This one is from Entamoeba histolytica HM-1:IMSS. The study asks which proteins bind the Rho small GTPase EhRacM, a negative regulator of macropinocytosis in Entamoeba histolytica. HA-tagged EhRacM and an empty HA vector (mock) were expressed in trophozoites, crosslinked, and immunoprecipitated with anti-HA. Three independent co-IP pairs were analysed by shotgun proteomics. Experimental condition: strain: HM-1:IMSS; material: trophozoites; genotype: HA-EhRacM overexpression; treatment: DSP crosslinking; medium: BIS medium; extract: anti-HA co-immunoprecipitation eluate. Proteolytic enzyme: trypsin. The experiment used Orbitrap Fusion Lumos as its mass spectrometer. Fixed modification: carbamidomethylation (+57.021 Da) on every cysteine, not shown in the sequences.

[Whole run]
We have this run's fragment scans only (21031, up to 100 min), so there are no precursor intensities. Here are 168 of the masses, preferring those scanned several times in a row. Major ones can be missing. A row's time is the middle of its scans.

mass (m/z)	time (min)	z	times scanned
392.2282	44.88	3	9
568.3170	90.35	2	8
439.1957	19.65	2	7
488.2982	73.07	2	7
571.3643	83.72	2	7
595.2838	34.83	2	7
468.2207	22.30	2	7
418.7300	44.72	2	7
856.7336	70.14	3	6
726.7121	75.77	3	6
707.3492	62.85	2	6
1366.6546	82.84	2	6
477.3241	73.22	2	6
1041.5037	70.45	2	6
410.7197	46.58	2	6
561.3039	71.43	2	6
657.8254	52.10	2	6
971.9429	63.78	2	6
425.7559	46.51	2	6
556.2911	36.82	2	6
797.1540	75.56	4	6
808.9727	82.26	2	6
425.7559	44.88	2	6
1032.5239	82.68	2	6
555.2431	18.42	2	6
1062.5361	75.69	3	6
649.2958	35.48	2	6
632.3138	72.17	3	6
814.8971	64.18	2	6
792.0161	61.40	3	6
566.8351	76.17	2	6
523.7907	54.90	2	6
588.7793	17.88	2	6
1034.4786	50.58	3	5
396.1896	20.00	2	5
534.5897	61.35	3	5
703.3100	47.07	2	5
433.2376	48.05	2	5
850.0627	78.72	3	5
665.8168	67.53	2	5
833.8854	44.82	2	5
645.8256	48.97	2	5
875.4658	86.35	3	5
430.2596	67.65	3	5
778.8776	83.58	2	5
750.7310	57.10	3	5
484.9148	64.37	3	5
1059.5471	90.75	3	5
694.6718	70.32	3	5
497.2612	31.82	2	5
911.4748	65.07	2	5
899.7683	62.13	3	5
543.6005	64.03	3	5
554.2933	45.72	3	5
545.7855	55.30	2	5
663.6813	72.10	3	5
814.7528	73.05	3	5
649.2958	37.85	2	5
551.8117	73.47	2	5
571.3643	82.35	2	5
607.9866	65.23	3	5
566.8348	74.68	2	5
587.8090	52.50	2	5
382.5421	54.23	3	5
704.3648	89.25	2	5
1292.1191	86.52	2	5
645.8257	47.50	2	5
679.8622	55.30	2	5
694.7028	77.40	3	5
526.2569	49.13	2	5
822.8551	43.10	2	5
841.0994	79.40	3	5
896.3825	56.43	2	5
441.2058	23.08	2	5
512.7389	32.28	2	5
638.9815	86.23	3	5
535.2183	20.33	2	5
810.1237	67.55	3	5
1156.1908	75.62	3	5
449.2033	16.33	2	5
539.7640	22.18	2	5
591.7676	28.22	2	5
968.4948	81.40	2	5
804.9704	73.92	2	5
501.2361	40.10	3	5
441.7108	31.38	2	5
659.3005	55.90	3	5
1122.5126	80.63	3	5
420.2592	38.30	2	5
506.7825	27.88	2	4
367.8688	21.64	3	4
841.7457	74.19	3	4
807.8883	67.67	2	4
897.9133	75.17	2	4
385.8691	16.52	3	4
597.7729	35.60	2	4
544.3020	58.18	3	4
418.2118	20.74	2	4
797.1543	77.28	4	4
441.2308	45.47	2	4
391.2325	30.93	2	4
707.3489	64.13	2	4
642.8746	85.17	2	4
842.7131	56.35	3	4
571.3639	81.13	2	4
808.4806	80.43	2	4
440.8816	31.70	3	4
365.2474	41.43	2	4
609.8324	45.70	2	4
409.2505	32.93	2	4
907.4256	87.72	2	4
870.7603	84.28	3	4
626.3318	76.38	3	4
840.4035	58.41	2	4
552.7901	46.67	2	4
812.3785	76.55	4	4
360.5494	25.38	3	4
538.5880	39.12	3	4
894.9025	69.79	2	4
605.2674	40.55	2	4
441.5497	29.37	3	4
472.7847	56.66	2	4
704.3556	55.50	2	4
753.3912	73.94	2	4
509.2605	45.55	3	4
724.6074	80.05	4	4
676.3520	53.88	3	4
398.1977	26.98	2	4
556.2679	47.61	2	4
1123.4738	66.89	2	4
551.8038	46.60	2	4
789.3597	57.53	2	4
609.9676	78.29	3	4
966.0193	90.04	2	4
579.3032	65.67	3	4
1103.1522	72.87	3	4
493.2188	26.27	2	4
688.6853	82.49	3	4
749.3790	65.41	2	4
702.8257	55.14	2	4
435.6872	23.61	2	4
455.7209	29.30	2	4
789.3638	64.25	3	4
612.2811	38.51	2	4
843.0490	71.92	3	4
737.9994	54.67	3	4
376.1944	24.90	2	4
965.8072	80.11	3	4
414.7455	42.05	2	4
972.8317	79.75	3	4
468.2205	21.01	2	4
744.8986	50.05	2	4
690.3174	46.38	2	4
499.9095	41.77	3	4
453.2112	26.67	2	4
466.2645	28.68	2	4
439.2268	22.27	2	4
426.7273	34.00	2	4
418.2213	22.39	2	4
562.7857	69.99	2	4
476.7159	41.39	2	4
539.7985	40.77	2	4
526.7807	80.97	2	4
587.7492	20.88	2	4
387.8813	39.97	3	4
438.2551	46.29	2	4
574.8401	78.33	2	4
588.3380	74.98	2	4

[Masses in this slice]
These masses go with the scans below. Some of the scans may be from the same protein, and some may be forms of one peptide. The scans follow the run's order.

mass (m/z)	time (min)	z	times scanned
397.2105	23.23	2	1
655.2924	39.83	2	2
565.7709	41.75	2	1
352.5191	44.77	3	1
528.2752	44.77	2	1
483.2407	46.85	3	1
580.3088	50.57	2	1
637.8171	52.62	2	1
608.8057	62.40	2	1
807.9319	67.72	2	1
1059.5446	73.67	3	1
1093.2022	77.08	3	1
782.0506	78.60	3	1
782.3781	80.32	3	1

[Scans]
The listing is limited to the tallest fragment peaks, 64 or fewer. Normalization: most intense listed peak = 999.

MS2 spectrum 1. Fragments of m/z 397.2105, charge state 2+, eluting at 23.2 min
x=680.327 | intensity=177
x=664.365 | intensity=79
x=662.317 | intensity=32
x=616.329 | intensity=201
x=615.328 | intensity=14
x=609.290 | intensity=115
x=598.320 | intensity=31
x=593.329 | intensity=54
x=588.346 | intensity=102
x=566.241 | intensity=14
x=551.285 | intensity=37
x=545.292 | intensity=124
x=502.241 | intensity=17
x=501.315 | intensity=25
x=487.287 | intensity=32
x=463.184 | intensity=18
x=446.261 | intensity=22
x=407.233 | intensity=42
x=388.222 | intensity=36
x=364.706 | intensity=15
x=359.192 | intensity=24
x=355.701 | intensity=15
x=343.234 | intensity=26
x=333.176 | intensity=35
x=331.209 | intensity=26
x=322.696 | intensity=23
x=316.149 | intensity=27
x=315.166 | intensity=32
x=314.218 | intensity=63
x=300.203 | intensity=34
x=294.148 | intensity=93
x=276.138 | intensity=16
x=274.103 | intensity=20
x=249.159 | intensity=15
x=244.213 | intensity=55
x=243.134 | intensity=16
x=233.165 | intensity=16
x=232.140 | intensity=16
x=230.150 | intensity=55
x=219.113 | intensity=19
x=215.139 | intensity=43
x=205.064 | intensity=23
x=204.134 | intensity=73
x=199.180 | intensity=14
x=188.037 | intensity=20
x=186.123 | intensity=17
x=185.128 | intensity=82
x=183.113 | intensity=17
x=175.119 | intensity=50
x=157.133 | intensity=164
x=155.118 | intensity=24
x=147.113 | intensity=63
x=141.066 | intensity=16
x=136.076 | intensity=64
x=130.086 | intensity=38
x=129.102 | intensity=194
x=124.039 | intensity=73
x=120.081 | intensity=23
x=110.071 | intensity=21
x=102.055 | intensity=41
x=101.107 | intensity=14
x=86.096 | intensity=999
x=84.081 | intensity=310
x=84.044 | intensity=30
ID: IASDIM(ox)K [0.99]
Peak labels: y1 147.113, y2 294.148, y3 407.233, y5 609.290, y6 680.327, b2 185.128, y1-H2O 129.102, y1-NH3 130.086, y2-CH4SO 230.150, y2-H2O 276.138, y3-CH4SO 343.234, y5-CH4SO 545.292, y6-CH4SO 616.329, y6-H2O 662.317, a2 157.133, int(ASD) 274.103, int(SDI) 316.149, int(SDIM(ox)) 463.184, immonium K-NH3 84.081, immonium L/I 86.096, immonium K 101.107
Probable co-eluting peptide: KAFIEGK/2 at m/z 396.73, with y2 204.134, y3 333.176, y4 446.261, y5 593.329, y6 664.365

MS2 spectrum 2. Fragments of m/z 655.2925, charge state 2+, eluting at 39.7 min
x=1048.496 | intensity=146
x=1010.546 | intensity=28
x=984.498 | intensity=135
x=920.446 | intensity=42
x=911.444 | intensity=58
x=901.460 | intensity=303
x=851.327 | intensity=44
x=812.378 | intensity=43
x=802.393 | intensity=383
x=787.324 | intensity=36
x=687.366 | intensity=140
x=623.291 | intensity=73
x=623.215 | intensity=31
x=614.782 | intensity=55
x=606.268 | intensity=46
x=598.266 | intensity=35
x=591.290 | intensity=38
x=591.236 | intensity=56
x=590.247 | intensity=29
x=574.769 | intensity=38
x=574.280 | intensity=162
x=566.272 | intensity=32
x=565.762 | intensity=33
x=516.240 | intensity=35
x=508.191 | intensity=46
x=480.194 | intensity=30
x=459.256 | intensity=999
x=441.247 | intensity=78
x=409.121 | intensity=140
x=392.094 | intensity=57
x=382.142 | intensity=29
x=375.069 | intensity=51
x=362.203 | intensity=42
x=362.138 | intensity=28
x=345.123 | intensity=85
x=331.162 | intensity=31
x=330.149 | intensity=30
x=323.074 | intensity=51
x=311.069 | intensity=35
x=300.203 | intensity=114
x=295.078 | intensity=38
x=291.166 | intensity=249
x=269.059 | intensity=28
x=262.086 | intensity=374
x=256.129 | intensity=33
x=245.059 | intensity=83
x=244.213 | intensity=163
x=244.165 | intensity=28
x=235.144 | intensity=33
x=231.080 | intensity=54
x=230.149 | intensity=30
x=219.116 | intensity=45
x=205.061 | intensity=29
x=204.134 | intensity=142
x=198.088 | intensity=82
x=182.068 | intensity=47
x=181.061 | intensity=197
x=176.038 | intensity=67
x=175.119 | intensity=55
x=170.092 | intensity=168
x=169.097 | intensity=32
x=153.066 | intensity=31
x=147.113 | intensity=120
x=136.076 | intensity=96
ID: NM(ox)M(ox)VDLDPASGK [0.99]
Peak labels: y1 147.113, y2 204.134, y3 291.166, y4 362.203, y5 459.256, y6 574.280, y7 687.366, y8 802.393, y9 901.460, y10 1048.496, y11^2 598.266, b2 262.086, b3 409.121, b4 508.191, b5 623.215, b7 851.327, y5-H2O 441.247, y10-CH4SO 984.498, y10-NH3^2 516.240, y11-CH4SO^2 566.272, b2-CH4SO 198.088, b2-NH3 245.059, b3-CH4SO 345.123, b3-NH3 392.094, b7-CH4SO 787.324, a4 480.194, parent-CH4SO^2 623.291, int(PA) 169.097, int(PAS) 256.129, int(M(ox)M(ox)) 295.078, int(M(ox)VD) 362.138

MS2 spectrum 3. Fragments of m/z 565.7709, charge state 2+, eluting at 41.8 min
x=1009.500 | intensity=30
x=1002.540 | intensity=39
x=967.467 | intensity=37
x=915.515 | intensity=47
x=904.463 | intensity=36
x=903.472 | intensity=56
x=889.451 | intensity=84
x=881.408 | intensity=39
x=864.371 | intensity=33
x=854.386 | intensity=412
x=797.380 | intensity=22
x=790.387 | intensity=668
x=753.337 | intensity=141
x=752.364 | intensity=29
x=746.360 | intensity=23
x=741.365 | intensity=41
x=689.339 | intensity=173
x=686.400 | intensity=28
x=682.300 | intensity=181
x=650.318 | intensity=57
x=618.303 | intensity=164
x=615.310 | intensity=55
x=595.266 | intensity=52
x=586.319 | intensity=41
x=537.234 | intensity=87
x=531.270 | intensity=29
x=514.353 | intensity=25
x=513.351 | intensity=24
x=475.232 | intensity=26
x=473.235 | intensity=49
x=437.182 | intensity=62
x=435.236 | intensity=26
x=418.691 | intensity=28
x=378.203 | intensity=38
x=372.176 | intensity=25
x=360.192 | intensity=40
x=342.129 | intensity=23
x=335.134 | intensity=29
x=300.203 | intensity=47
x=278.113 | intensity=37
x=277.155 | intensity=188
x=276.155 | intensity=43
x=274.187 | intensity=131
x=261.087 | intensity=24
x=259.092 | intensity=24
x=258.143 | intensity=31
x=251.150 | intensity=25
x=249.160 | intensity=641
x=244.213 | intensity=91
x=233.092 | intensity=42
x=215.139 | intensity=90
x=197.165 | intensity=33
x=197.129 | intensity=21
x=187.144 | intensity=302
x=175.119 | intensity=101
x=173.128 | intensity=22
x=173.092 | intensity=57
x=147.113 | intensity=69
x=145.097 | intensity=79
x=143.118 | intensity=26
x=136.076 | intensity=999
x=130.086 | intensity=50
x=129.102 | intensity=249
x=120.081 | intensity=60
ID: YLTASCIM(ox)R [0.99]
Peak labels: y1 175.119, y3 435.236, y4 595.266, y5 682.300, y6 753.337, y7 854.386, y8 967.467, b2 277.155, b3 378.203, y4-CH4SO 531.270, y5-CH4SO 618.303, y6-CH4SO 689.339, y7-CH4SO 790.387, y7-H2O^2 418.691, y8-CH4SO 903.472, y8-H2O^2 475.232, b3-H2O 360.192, a2 249.160, int(TA-CO) 145.097, int(TA) 173.092, int(LT-CO) 187.144, int(LT-H2O) 197.129, int(LT) 215.139, immonium Y 136.076

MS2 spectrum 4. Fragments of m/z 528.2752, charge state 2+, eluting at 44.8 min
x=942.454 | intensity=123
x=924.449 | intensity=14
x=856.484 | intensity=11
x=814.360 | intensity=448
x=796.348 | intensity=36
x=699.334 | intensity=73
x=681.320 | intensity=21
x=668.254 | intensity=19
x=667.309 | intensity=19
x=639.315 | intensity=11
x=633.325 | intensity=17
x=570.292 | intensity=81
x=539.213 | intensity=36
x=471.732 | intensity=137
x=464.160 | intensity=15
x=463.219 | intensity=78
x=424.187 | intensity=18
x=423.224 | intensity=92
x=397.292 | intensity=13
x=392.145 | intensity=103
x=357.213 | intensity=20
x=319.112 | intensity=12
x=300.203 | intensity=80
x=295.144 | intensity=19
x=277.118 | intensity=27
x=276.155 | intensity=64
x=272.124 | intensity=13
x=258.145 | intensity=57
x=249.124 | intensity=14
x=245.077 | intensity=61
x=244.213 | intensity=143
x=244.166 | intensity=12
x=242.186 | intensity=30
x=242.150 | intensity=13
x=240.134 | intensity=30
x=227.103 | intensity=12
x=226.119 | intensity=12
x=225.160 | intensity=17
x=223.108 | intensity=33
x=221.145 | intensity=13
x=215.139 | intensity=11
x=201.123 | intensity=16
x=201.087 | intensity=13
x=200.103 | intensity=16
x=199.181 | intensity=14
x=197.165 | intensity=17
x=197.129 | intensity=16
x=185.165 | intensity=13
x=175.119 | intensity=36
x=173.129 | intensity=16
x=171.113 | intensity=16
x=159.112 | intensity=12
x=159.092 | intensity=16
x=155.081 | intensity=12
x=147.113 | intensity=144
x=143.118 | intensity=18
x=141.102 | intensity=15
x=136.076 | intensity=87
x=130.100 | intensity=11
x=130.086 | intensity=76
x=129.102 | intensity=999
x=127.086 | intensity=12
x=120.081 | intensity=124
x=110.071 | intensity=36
ID: LKDEFFEK [0.99]
Peak labels: y1 147.113, y2 276.155, y3 423.224, y4 570.292, y5 699.334, y6 814.360, y7 942.454, y7^2 471.732, b2 242.186, b3 357.213, b5 633.325, y1-H2O 129.102, y1-NH3 130.086, y2-H2O 258.145, y5-H2O 681.320, y6-H2O 796.348, y7-H2O 924.449, y7-NH3^2 463.219, b2-NH3 225.160, int(DE) 245.077, int(EF-CO) 249.124, int(EF) 277.118, int(FF) 295.144, int(DEF) 392.145, int(EFF) 424.187, int(DEFF) 539.213, immonium F 120.081

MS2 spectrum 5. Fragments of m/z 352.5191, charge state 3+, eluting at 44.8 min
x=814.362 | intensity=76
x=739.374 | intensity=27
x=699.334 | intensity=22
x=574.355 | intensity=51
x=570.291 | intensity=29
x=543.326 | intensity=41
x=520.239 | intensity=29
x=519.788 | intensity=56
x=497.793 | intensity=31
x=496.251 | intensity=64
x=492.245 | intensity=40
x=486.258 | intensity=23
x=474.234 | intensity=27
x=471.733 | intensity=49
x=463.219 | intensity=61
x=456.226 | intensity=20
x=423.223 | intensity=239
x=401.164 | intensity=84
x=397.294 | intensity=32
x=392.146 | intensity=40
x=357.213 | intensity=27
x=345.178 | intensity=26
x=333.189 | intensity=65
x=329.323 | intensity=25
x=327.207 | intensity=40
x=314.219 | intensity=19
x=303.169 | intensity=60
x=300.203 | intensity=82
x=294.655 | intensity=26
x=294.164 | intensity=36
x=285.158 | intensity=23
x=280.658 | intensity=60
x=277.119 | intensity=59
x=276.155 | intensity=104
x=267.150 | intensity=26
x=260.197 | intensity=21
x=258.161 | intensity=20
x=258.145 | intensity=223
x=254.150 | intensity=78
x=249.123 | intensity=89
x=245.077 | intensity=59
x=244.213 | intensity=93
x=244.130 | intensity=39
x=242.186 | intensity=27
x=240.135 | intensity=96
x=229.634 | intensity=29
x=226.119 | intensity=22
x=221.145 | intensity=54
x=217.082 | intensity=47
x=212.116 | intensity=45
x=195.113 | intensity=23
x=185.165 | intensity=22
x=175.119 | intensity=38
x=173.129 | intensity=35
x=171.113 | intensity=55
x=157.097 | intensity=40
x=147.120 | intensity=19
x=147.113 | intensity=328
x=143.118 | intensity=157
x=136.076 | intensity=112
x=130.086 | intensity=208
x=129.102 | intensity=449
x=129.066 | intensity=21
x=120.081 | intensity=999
Same neutral mass as scan 4, in a different charge state and at about the same time. Recurring here: scan 4's b3, y1, y2, y3, y4, y5, y6 and y7^2.
ID: LKDEFFEK [0.99]
Peak labels: y1 147.113, y2 276.155, y3 423.223, y3^2 212.116, y4 570.291, y5 699.334, y6 814.362, y7^2 471.733, b2 242.186, b3 357.213, b4 486.258, y1-H2O 129.102, y1-NH3 130.086, y2-H2O 258.145, y7-NH3^2 463.219, int(DE-CO) 217.082, int(KD) 244.130, int(DE) 245.077, int(EF-CO) 249.123, int(EF) 277.119, int(DEF) 392.146, int(KDEF) 520.239, immonium F 120.081

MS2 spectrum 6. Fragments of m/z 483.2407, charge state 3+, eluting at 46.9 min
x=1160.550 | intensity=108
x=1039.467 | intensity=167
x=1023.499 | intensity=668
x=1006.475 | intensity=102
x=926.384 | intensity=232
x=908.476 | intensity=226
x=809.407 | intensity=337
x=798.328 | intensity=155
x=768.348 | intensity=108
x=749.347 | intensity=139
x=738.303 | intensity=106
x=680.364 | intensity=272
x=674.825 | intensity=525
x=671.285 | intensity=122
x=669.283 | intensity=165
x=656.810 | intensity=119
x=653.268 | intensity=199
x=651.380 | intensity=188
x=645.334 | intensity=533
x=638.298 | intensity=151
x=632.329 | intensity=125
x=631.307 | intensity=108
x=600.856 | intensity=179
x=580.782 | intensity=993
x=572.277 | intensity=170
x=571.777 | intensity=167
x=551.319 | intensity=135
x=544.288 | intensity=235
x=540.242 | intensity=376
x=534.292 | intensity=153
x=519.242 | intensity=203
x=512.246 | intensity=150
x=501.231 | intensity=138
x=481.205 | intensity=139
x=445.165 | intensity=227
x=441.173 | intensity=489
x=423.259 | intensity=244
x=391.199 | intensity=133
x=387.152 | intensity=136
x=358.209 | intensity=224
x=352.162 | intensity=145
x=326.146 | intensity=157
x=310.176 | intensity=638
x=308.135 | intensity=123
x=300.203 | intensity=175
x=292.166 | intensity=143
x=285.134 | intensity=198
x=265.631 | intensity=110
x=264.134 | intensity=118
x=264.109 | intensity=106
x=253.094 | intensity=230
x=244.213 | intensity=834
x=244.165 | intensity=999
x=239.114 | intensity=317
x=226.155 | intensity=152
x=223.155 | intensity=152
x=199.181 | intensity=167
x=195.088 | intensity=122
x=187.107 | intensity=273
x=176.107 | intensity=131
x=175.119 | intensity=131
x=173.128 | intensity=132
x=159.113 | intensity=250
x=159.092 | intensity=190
ID: VSTHDVEEQLYK [0.99]
Peak labels: y2 310.176, y3 423.259, y4 551.319, y5 680.364, y6 809.407, y7 908.476, y8 1023.499, y8^2 512.246, y9 1160.550, y9^2 580.782, y10^2 631.307, y11^2 674.825, b2 187.107, b5 540.242, b7 768.348, y2-H2O 292.166, y4-NH3 534.292, y8-NH3 1006.475, y9-H2O^2 571.777, y9-NH3^2 572.277, a2 159.113, int(STH-H2O) 308.135, int(STH) 326.146, int(HDV) 352.162, int(EEQ) 387.152, int(STHD) 441.173, int(HDVE) 481.205

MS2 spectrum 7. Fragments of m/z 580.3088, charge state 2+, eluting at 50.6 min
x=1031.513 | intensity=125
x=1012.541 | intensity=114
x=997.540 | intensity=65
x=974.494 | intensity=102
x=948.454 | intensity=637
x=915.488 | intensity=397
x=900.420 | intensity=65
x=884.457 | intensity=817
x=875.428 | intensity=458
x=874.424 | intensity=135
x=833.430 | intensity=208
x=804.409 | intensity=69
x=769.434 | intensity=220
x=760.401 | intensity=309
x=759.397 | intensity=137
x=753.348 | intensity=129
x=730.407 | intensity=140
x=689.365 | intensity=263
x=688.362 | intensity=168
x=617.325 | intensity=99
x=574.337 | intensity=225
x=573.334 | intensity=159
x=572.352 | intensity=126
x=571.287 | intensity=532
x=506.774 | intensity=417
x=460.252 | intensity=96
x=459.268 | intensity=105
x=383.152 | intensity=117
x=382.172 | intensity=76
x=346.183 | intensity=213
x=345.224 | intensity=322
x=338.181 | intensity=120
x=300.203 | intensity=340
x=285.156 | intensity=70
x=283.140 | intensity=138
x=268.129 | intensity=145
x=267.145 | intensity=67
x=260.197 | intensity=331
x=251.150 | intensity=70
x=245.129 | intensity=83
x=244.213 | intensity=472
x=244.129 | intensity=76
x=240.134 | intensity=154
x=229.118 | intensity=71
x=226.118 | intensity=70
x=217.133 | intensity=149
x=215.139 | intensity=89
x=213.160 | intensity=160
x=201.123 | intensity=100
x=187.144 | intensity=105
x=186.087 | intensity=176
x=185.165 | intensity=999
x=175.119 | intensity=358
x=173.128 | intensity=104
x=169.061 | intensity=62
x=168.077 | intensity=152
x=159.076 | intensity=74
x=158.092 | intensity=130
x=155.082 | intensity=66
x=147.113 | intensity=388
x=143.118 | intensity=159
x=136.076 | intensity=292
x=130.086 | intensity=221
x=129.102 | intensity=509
ID: FPGQLNQDLK [0.99]
Peak labels: y1 147.113, y2 260.197, y5 617.325, y6 730.407, y8 915.488, y9 1012.541, y9^2 506.774, b2 245.129, b8 900.420, y1-H2O 129.102, y1-NH3 130.086, a2 217.133

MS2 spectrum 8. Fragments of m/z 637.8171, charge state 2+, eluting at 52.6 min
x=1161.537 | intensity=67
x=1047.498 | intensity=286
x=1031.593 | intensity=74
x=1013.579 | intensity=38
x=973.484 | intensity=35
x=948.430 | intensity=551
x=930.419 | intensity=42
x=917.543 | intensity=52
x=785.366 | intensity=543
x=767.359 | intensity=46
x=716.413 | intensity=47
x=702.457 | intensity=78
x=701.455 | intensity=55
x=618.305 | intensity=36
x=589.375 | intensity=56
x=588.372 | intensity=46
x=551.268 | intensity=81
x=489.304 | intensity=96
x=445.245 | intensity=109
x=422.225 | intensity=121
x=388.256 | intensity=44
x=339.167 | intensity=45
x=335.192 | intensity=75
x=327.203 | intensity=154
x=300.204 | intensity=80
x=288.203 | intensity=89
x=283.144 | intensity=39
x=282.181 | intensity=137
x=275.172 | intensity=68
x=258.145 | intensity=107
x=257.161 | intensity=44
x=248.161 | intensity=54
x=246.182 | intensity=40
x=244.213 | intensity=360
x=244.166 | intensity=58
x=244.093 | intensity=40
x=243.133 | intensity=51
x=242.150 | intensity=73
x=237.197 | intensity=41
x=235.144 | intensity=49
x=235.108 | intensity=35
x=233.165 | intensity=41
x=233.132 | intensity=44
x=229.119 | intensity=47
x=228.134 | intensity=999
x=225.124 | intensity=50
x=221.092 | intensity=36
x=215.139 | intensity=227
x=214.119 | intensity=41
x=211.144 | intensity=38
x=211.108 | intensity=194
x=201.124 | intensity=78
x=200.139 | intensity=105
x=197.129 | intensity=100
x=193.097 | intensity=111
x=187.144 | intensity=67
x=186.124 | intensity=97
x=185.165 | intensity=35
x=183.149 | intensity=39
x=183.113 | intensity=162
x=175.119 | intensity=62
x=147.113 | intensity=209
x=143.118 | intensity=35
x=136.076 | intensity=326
ID: LNVYFSESSTK [0.99]
Peak labels: y1 147.113, y2 248.161, y3 335.192, y4 422.225, y5 551.268, y7 785.366, y8 948.430, y9 1047.498, y10 1161.537, b2 228.134, b3 327.203, y7-H2O 767.359, y8-H2O 930.419, b2-NH3 211.108, a2 200.139, int(NV-CO) 186.124, int(NV) 214.119, int(FS) 235.108, immonium Y 136.076
Probable co-eluting peptide: ELNSQLVTLQK/2 at m/z 636.86, with b2 243.133, y2 275.172, y3 388.256, y4 489.304, y5 588.372, y6 701.455

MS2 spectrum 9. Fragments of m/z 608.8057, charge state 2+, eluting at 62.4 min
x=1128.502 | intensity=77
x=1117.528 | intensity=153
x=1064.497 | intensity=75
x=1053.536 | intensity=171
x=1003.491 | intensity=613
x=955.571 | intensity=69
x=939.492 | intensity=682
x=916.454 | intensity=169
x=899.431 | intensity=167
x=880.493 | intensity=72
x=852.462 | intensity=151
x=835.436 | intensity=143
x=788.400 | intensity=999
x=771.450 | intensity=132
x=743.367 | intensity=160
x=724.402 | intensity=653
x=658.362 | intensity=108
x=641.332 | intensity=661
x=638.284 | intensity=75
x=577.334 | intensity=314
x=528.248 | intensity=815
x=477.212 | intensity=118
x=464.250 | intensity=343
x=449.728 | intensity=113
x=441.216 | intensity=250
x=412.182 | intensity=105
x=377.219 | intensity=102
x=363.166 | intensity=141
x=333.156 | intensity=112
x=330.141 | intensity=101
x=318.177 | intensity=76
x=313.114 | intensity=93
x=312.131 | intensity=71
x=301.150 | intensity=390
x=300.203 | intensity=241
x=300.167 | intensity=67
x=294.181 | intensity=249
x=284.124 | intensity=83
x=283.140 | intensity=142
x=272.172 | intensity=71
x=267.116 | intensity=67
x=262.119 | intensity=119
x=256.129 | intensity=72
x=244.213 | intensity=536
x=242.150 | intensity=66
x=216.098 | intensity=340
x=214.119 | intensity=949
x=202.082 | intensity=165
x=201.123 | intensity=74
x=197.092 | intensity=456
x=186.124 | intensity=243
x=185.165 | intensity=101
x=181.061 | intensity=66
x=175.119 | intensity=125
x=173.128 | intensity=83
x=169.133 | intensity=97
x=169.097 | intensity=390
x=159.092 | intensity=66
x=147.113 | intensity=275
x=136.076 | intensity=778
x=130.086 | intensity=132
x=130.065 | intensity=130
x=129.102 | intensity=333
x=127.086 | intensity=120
ID: VNSQFLSM(ox)FK [0.99]
Peak labels: y1 147.113, y2 294.181, y3 441.216, y4 528.248, y5 641.332, y6 788.400, y7 916.454, y8 1003.491, y9 1117.528, b2 214.119, b3 301.150, y1-H2O 129.102, y1-NH3 130.086, y3-CH4SO 377.219, y4-CH4SO 464.250, y5-CH4SO 577.334, y6-CH4SO 724.402, y7-CH4SO 852.462, y7-NH3 899.431, y7-H2O^2 449.728, y8-CH4SO 939.492, y9-CH4SO 1053.536, b2-NH3 197.092, b3-H2O 283.140, b3-NH3 284.124, b4-NH3 412.182, a2 186.124, int(LS-CO) 173.128, int(LS) 201.123, int(NS) 202.082, int(SQ) 216.098, int(NSQ-H2O) 312.131, int(NSQ) 330.141, int(SQF) 363.166, int(NSQF) 477.212

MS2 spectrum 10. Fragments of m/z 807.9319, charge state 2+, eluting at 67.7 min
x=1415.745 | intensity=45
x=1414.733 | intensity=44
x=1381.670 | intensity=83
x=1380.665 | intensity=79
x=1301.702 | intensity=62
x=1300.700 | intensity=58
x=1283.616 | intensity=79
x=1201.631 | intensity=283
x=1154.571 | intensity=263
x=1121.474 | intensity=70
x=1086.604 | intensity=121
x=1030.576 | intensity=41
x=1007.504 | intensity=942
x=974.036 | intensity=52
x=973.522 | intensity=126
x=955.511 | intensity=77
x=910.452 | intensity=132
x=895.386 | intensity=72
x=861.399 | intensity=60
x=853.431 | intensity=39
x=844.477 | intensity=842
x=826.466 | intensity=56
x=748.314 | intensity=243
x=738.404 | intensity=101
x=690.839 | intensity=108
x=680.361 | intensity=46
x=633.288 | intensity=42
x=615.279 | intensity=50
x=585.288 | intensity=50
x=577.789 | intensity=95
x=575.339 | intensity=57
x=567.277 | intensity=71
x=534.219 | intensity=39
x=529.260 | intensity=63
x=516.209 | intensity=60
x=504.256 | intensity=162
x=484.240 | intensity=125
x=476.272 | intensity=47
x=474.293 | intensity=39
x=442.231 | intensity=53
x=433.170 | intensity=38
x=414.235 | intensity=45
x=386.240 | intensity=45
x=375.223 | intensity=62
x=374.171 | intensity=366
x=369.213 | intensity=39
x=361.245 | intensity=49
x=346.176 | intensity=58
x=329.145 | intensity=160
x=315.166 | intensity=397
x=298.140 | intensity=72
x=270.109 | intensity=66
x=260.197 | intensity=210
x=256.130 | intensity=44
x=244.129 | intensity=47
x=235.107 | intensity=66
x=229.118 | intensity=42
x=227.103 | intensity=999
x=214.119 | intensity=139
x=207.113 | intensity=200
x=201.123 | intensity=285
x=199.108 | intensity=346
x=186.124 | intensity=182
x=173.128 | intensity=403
ID: SINVDLEPGTLDTIK [0.99]
Peak labels: y2 260.197, y3 361.245, y4 476.272, y8 844.477, y9 973.522, y10 1086.604, y11 1201.631, y12 1300.700, y13 1414.733, b2 201.123, b3 315.166, b4 414.235, b5 529.260, y8-H2O 826.466, y9-H2O 955.511, b3-NH3 298.140, a2 173.128, a4 386.240, int(PGT) 256.130, int(NVD) 329.145, int(PGTL) 369.213, int(INVD) 442.231, int(PGTLD) 484.240, int(PGTLDT) 585.288, y12 M+1 1301.702, y13 M+1 1415.745
Probable co-eluting peptide: YAPEFPGDYTVDIK/2 at m/z 807.89, with b2 235.107, y3 375.223, y4 474.293, y5 575.339, y6 738.404, y7 853.431, y8 910.452, y9 1007.504, y10 1154.571, y11 1283.616, y12 1380.665

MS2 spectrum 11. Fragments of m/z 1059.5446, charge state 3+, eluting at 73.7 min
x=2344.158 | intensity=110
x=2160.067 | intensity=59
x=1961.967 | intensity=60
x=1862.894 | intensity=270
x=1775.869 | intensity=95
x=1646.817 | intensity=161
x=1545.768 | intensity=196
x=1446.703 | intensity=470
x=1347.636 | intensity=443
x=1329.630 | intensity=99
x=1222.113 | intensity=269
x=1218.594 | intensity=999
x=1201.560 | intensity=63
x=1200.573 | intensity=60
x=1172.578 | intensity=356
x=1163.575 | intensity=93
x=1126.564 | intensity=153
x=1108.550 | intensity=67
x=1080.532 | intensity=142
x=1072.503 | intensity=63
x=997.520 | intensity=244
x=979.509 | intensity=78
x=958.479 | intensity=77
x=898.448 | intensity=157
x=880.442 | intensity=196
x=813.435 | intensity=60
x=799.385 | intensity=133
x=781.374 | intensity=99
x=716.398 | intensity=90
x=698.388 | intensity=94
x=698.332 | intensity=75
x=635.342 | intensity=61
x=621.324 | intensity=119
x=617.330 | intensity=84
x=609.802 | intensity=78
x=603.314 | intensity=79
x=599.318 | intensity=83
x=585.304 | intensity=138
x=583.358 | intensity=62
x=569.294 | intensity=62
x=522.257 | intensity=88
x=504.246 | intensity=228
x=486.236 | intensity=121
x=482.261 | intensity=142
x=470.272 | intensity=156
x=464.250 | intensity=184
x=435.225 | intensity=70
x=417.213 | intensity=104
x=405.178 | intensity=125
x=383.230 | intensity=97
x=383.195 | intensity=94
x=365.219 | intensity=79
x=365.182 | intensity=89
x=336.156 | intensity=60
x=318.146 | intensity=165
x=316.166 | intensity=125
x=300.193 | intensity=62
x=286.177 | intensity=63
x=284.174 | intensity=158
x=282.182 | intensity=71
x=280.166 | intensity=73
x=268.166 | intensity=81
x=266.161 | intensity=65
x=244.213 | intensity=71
ID: VISTFSVVPSPTVSETVVEPYNCTLSVHK [0.99]
Peak labels: y2 284.174, y4 470.272, y5 583.358, y8 958.479, y10 1218.594, y10^2 609.802, y11 1347.636, y12 1446.703, y13 1545.768, y14 1646.817, y15 1775.869, y16 1862.894, y17 1961.967, y19 2160.067, y19^2 1080.532, y21 2344.158, y21^2 1172.578, y22^2 1222.113, b3 300.193, b6 635.342, y2-H2O 266.161, y10-H2O 1200.573, y10-NH3 1201.560, y11-H2O 1329.630, y21-H2O^2 1163.575, b3-H2O 282.182, b4-H2O 383.230, b6-H2O 617.330, b7-H2O 716.398, int(SVV-H2O) 268.166, int(SVV) 286.177, int(STF-H2O) 318.146, int(STF) 336.156, int(PSPT) 383.195, int(TFSV) 435.225, int(PSPTV) 482.261, int(PSPTVS) 569.294

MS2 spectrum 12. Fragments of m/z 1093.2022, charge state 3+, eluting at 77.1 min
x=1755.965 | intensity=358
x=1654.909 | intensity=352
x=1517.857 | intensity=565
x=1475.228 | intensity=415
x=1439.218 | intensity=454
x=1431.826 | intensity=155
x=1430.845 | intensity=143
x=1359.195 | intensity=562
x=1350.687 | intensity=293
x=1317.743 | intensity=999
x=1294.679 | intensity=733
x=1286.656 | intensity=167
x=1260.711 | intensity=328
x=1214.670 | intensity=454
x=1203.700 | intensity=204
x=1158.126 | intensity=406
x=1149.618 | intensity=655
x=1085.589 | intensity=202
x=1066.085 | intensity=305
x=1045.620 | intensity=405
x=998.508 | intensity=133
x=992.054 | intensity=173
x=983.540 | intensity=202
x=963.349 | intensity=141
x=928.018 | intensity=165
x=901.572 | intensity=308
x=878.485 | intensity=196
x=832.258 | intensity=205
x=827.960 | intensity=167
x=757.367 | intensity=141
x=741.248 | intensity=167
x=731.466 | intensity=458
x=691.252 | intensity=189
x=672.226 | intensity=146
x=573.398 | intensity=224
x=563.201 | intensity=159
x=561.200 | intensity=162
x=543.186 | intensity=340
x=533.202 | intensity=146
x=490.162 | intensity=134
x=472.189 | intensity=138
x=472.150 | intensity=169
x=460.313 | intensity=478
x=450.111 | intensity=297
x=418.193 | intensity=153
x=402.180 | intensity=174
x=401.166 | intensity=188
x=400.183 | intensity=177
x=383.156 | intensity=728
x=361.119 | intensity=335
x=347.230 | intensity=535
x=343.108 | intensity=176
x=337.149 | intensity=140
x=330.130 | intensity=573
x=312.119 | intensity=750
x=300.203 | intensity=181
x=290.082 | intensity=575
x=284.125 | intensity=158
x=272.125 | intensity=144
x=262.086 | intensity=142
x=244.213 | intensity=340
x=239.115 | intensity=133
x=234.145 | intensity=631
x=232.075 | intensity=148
ID: EAEACECLQGFQVTHSLGGGTGSGLGTLLLSK [0.99]
Peak labels: y2 234.145, y3 347.230, y4 460.313, y5 573.398, y7 731.466, y9 901.572, y11 1045.620, y13 1203.700, y14 1260.711, y15 1317.743, y17 1517.857, y18 1654.909, y18^2 827.960, y19 1755.965, y19^2 878.485, y20^2 928.018, y21^2 992.054, y24^2 1158.126, y25^2 1214.670, y26^2 1294.679, y27^2 1359.195, y28^2 1439.218, b3 330.130, b4 401.166, b5 561.200, b8 963.349, y21-NH3^2 983.540, y23-NH3^2 1085.589, y24-NH3^2 1149.618, y27-NH3^2 1350.687, b3-H2O 312.119, b4-H2O 383.156, b5-H2O 543.186, b6-H2O 672.226, b7-H2O 832.258, a5 533.202, int(AC) 232.075, int(TH) 239.115, int(CE-CO) 262.086, int(AEA) 272.125, int(CE) 290.082, int(EAC-H2O) 343.108, int(EAC) 361.119, int(CLQ) 402.180, int(CEC) 450.111, int(EACE) 490.162

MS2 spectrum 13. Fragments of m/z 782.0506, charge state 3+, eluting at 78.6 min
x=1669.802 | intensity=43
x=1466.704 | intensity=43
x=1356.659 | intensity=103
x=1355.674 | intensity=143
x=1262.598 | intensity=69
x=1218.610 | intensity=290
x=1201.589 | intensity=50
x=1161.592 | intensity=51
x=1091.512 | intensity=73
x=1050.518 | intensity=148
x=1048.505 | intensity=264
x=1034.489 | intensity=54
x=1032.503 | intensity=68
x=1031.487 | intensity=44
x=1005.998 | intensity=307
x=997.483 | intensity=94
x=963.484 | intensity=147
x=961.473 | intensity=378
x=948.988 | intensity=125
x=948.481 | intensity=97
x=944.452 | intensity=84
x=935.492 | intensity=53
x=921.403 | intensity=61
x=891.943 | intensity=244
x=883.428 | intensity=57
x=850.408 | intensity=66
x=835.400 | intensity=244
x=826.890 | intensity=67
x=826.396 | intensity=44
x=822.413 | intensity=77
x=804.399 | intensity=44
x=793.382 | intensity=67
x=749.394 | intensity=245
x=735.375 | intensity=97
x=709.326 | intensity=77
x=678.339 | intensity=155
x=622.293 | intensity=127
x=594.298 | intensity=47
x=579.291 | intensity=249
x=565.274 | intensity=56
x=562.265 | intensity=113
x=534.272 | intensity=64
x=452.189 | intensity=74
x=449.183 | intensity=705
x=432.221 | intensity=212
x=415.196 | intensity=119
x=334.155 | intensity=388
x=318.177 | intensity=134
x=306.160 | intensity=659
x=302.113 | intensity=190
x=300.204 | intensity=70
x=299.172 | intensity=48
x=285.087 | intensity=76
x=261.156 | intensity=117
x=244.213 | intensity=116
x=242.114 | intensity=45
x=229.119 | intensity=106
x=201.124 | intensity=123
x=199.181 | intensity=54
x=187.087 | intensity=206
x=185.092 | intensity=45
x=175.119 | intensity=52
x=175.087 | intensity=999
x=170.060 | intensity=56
ID: FWDIIGQEHGLSPDGIFNGNK [0.99]
Peak labels: y2 261.156, y3 318.177, y4 432.221, y5 579.291, y7 749.394, y9 961.473, y10 1048.505, y11 1161.592, y12 1218.610, y13 1355.674, y13^2 678.339, y16 1669.802, y16^2 835.400, y17^2 891.943, y18^2 948.481, y19^2 1005.998, b2 334.155, b3 449.183, b4 562.265, b15^2 826.890, b16^2 883.428, y4-NH3 415.196, y9-NH3 944.452, y10-NH3 1031.487, y12-NH3 1201.589, y14-H2O 1466.704, y16-H2O^2 826.396, y19-NH3^2 997.483, a2 306.160, a4 534.272, int(SP) 185.092, int(LS) 201.124, int(DI) 229.119, int(IGQ) 299.172, int(WD) 302.113, int(GQEH) 452.189, y18^2 M+1 948.988

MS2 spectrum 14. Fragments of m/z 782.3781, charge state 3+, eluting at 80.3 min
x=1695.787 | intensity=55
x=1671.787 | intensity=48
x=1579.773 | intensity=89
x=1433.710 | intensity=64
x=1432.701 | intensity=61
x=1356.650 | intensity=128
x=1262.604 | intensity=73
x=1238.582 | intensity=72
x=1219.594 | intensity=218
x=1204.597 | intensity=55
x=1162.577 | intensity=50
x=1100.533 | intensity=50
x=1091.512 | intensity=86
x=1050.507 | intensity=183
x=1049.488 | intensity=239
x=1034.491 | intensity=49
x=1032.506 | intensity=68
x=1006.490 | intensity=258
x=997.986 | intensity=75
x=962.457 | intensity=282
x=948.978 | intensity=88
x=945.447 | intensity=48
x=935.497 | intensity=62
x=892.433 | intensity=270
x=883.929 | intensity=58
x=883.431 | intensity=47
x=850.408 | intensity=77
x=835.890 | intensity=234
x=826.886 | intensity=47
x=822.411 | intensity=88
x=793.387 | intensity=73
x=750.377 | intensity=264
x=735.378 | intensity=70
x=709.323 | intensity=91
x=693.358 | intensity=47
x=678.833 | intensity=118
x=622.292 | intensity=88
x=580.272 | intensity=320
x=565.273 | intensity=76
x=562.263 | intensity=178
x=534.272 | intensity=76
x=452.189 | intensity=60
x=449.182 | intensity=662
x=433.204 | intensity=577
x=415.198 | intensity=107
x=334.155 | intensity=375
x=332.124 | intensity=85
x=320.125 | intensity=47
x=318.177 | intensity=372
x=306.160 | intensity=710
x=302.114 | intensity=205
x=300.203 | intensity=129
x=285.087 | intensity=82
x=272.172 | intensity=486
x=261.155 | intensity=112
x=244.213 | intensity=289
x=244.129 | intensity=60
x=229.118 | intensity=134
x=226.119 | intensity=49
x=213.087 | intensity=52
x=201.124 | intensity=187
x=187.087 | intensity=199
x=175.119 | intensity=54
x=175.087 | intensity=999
Compared with scan 13, this peptide measures about 0.98 Da heavier. Recurring here: that scan's b2, b3, b4, b15^2, b16^2, y2 and y3. Shifted by that mass: that scan's y4 to 433.204, y5 to 580.272, y7 to 750.377, y9 to 962.457, y10 to 1049.488.
ID: FWDIIGQEHGLSPDGIFN(deam)GNK [0.99]
Peak labels: y2 261.155, y3 318.177, y4 433.204, y5 580.272, y6 693.358, y7 750.377, y9 962.457, y10 1049.488, y11 1162.577, y12 1219.594, y13 1356.650, y13^2 678.833, y16^2 835.890, y17^2 892.433, y18^2 948.978, y19^2 1006.490, b2 334.155, b3 449.182, b4 562.263, b15^2 826.886, b16^2 883.431, y2-NH3 244.129, y17-NH3^2 883.929, a2 306.160, a4 534.272, int(LS) 201.124, int(PD) 213.087, int(DI) 229.118, int(WD) 302.114, int(FN(deam)G) 320.125, int(WDI) 415.198, int(GQEH) 452.189

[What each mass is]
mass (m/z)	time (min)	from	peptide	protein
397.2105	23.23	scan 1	IASDIM(ox)K	Tubulin beta chain (C4LUJ0)
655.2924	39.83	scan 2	NM(ox)M(ox)VDLDPASGK	Tubulin beta chain (C4LUJ0)
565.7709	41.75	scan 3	YLTASCIM(ox)R	Tubulin beta chain (C4LUJ0)
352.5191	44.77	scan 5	LKDEFFEK	Tubulin beta chain (C4LUJ0)
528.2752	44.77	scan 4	LKDEFFEK	Tubulin beta chain (C4LUJ0)
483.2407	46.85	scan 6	VSTHDVEEQLYK	Tubulin beta chain (C4LUJ0)
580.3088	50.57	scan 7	FPGQLNQDLK	Tubulin beta chain (C4LUJ0)
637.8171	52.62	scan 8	LNVYFSESSTK	Tubulin beta chain (C4LUJ0)
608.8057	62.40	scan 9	VNSQFLSM(ox)FK	Tubulin beta chain (C4LUJ0)
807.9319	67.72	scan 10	SINVDLEPGTLDTIK	Tubulin beta chain (C4LUJ0)
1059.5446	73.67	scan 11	VISTFSVVPSPTVSETVVEPYNCTLSVHK	Tubulin beta chain (C4LUJ0)
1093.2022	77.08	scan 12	EAEACECLQGFQVTHSLGGGTGSGLGTLLLSK	Tubulin beta chain (C4LUJ0)
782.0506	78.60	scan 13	FWDIIGQEHGLSPDGIFNGNK	Tubulin beta chain (C4LUJ0)
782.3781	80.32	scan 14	FWDIIGQEHGLSPDGIFN(deam)GNK	Tubulin beta chain (C4LUJ0)

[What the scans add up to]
- Scans 1, 2, 3, 4, 5, 6, 7, 8, 9, 10, 11, 12, 13 and 14: 12 peptides of Tubulin beta chain (EHI_049920, C4LUJ0). These scans cover residues 20-40, 46-56, 62-76, 122-190, 209-215, 241-250, 297-317, 320-331 and 380-389 of its 459 residues.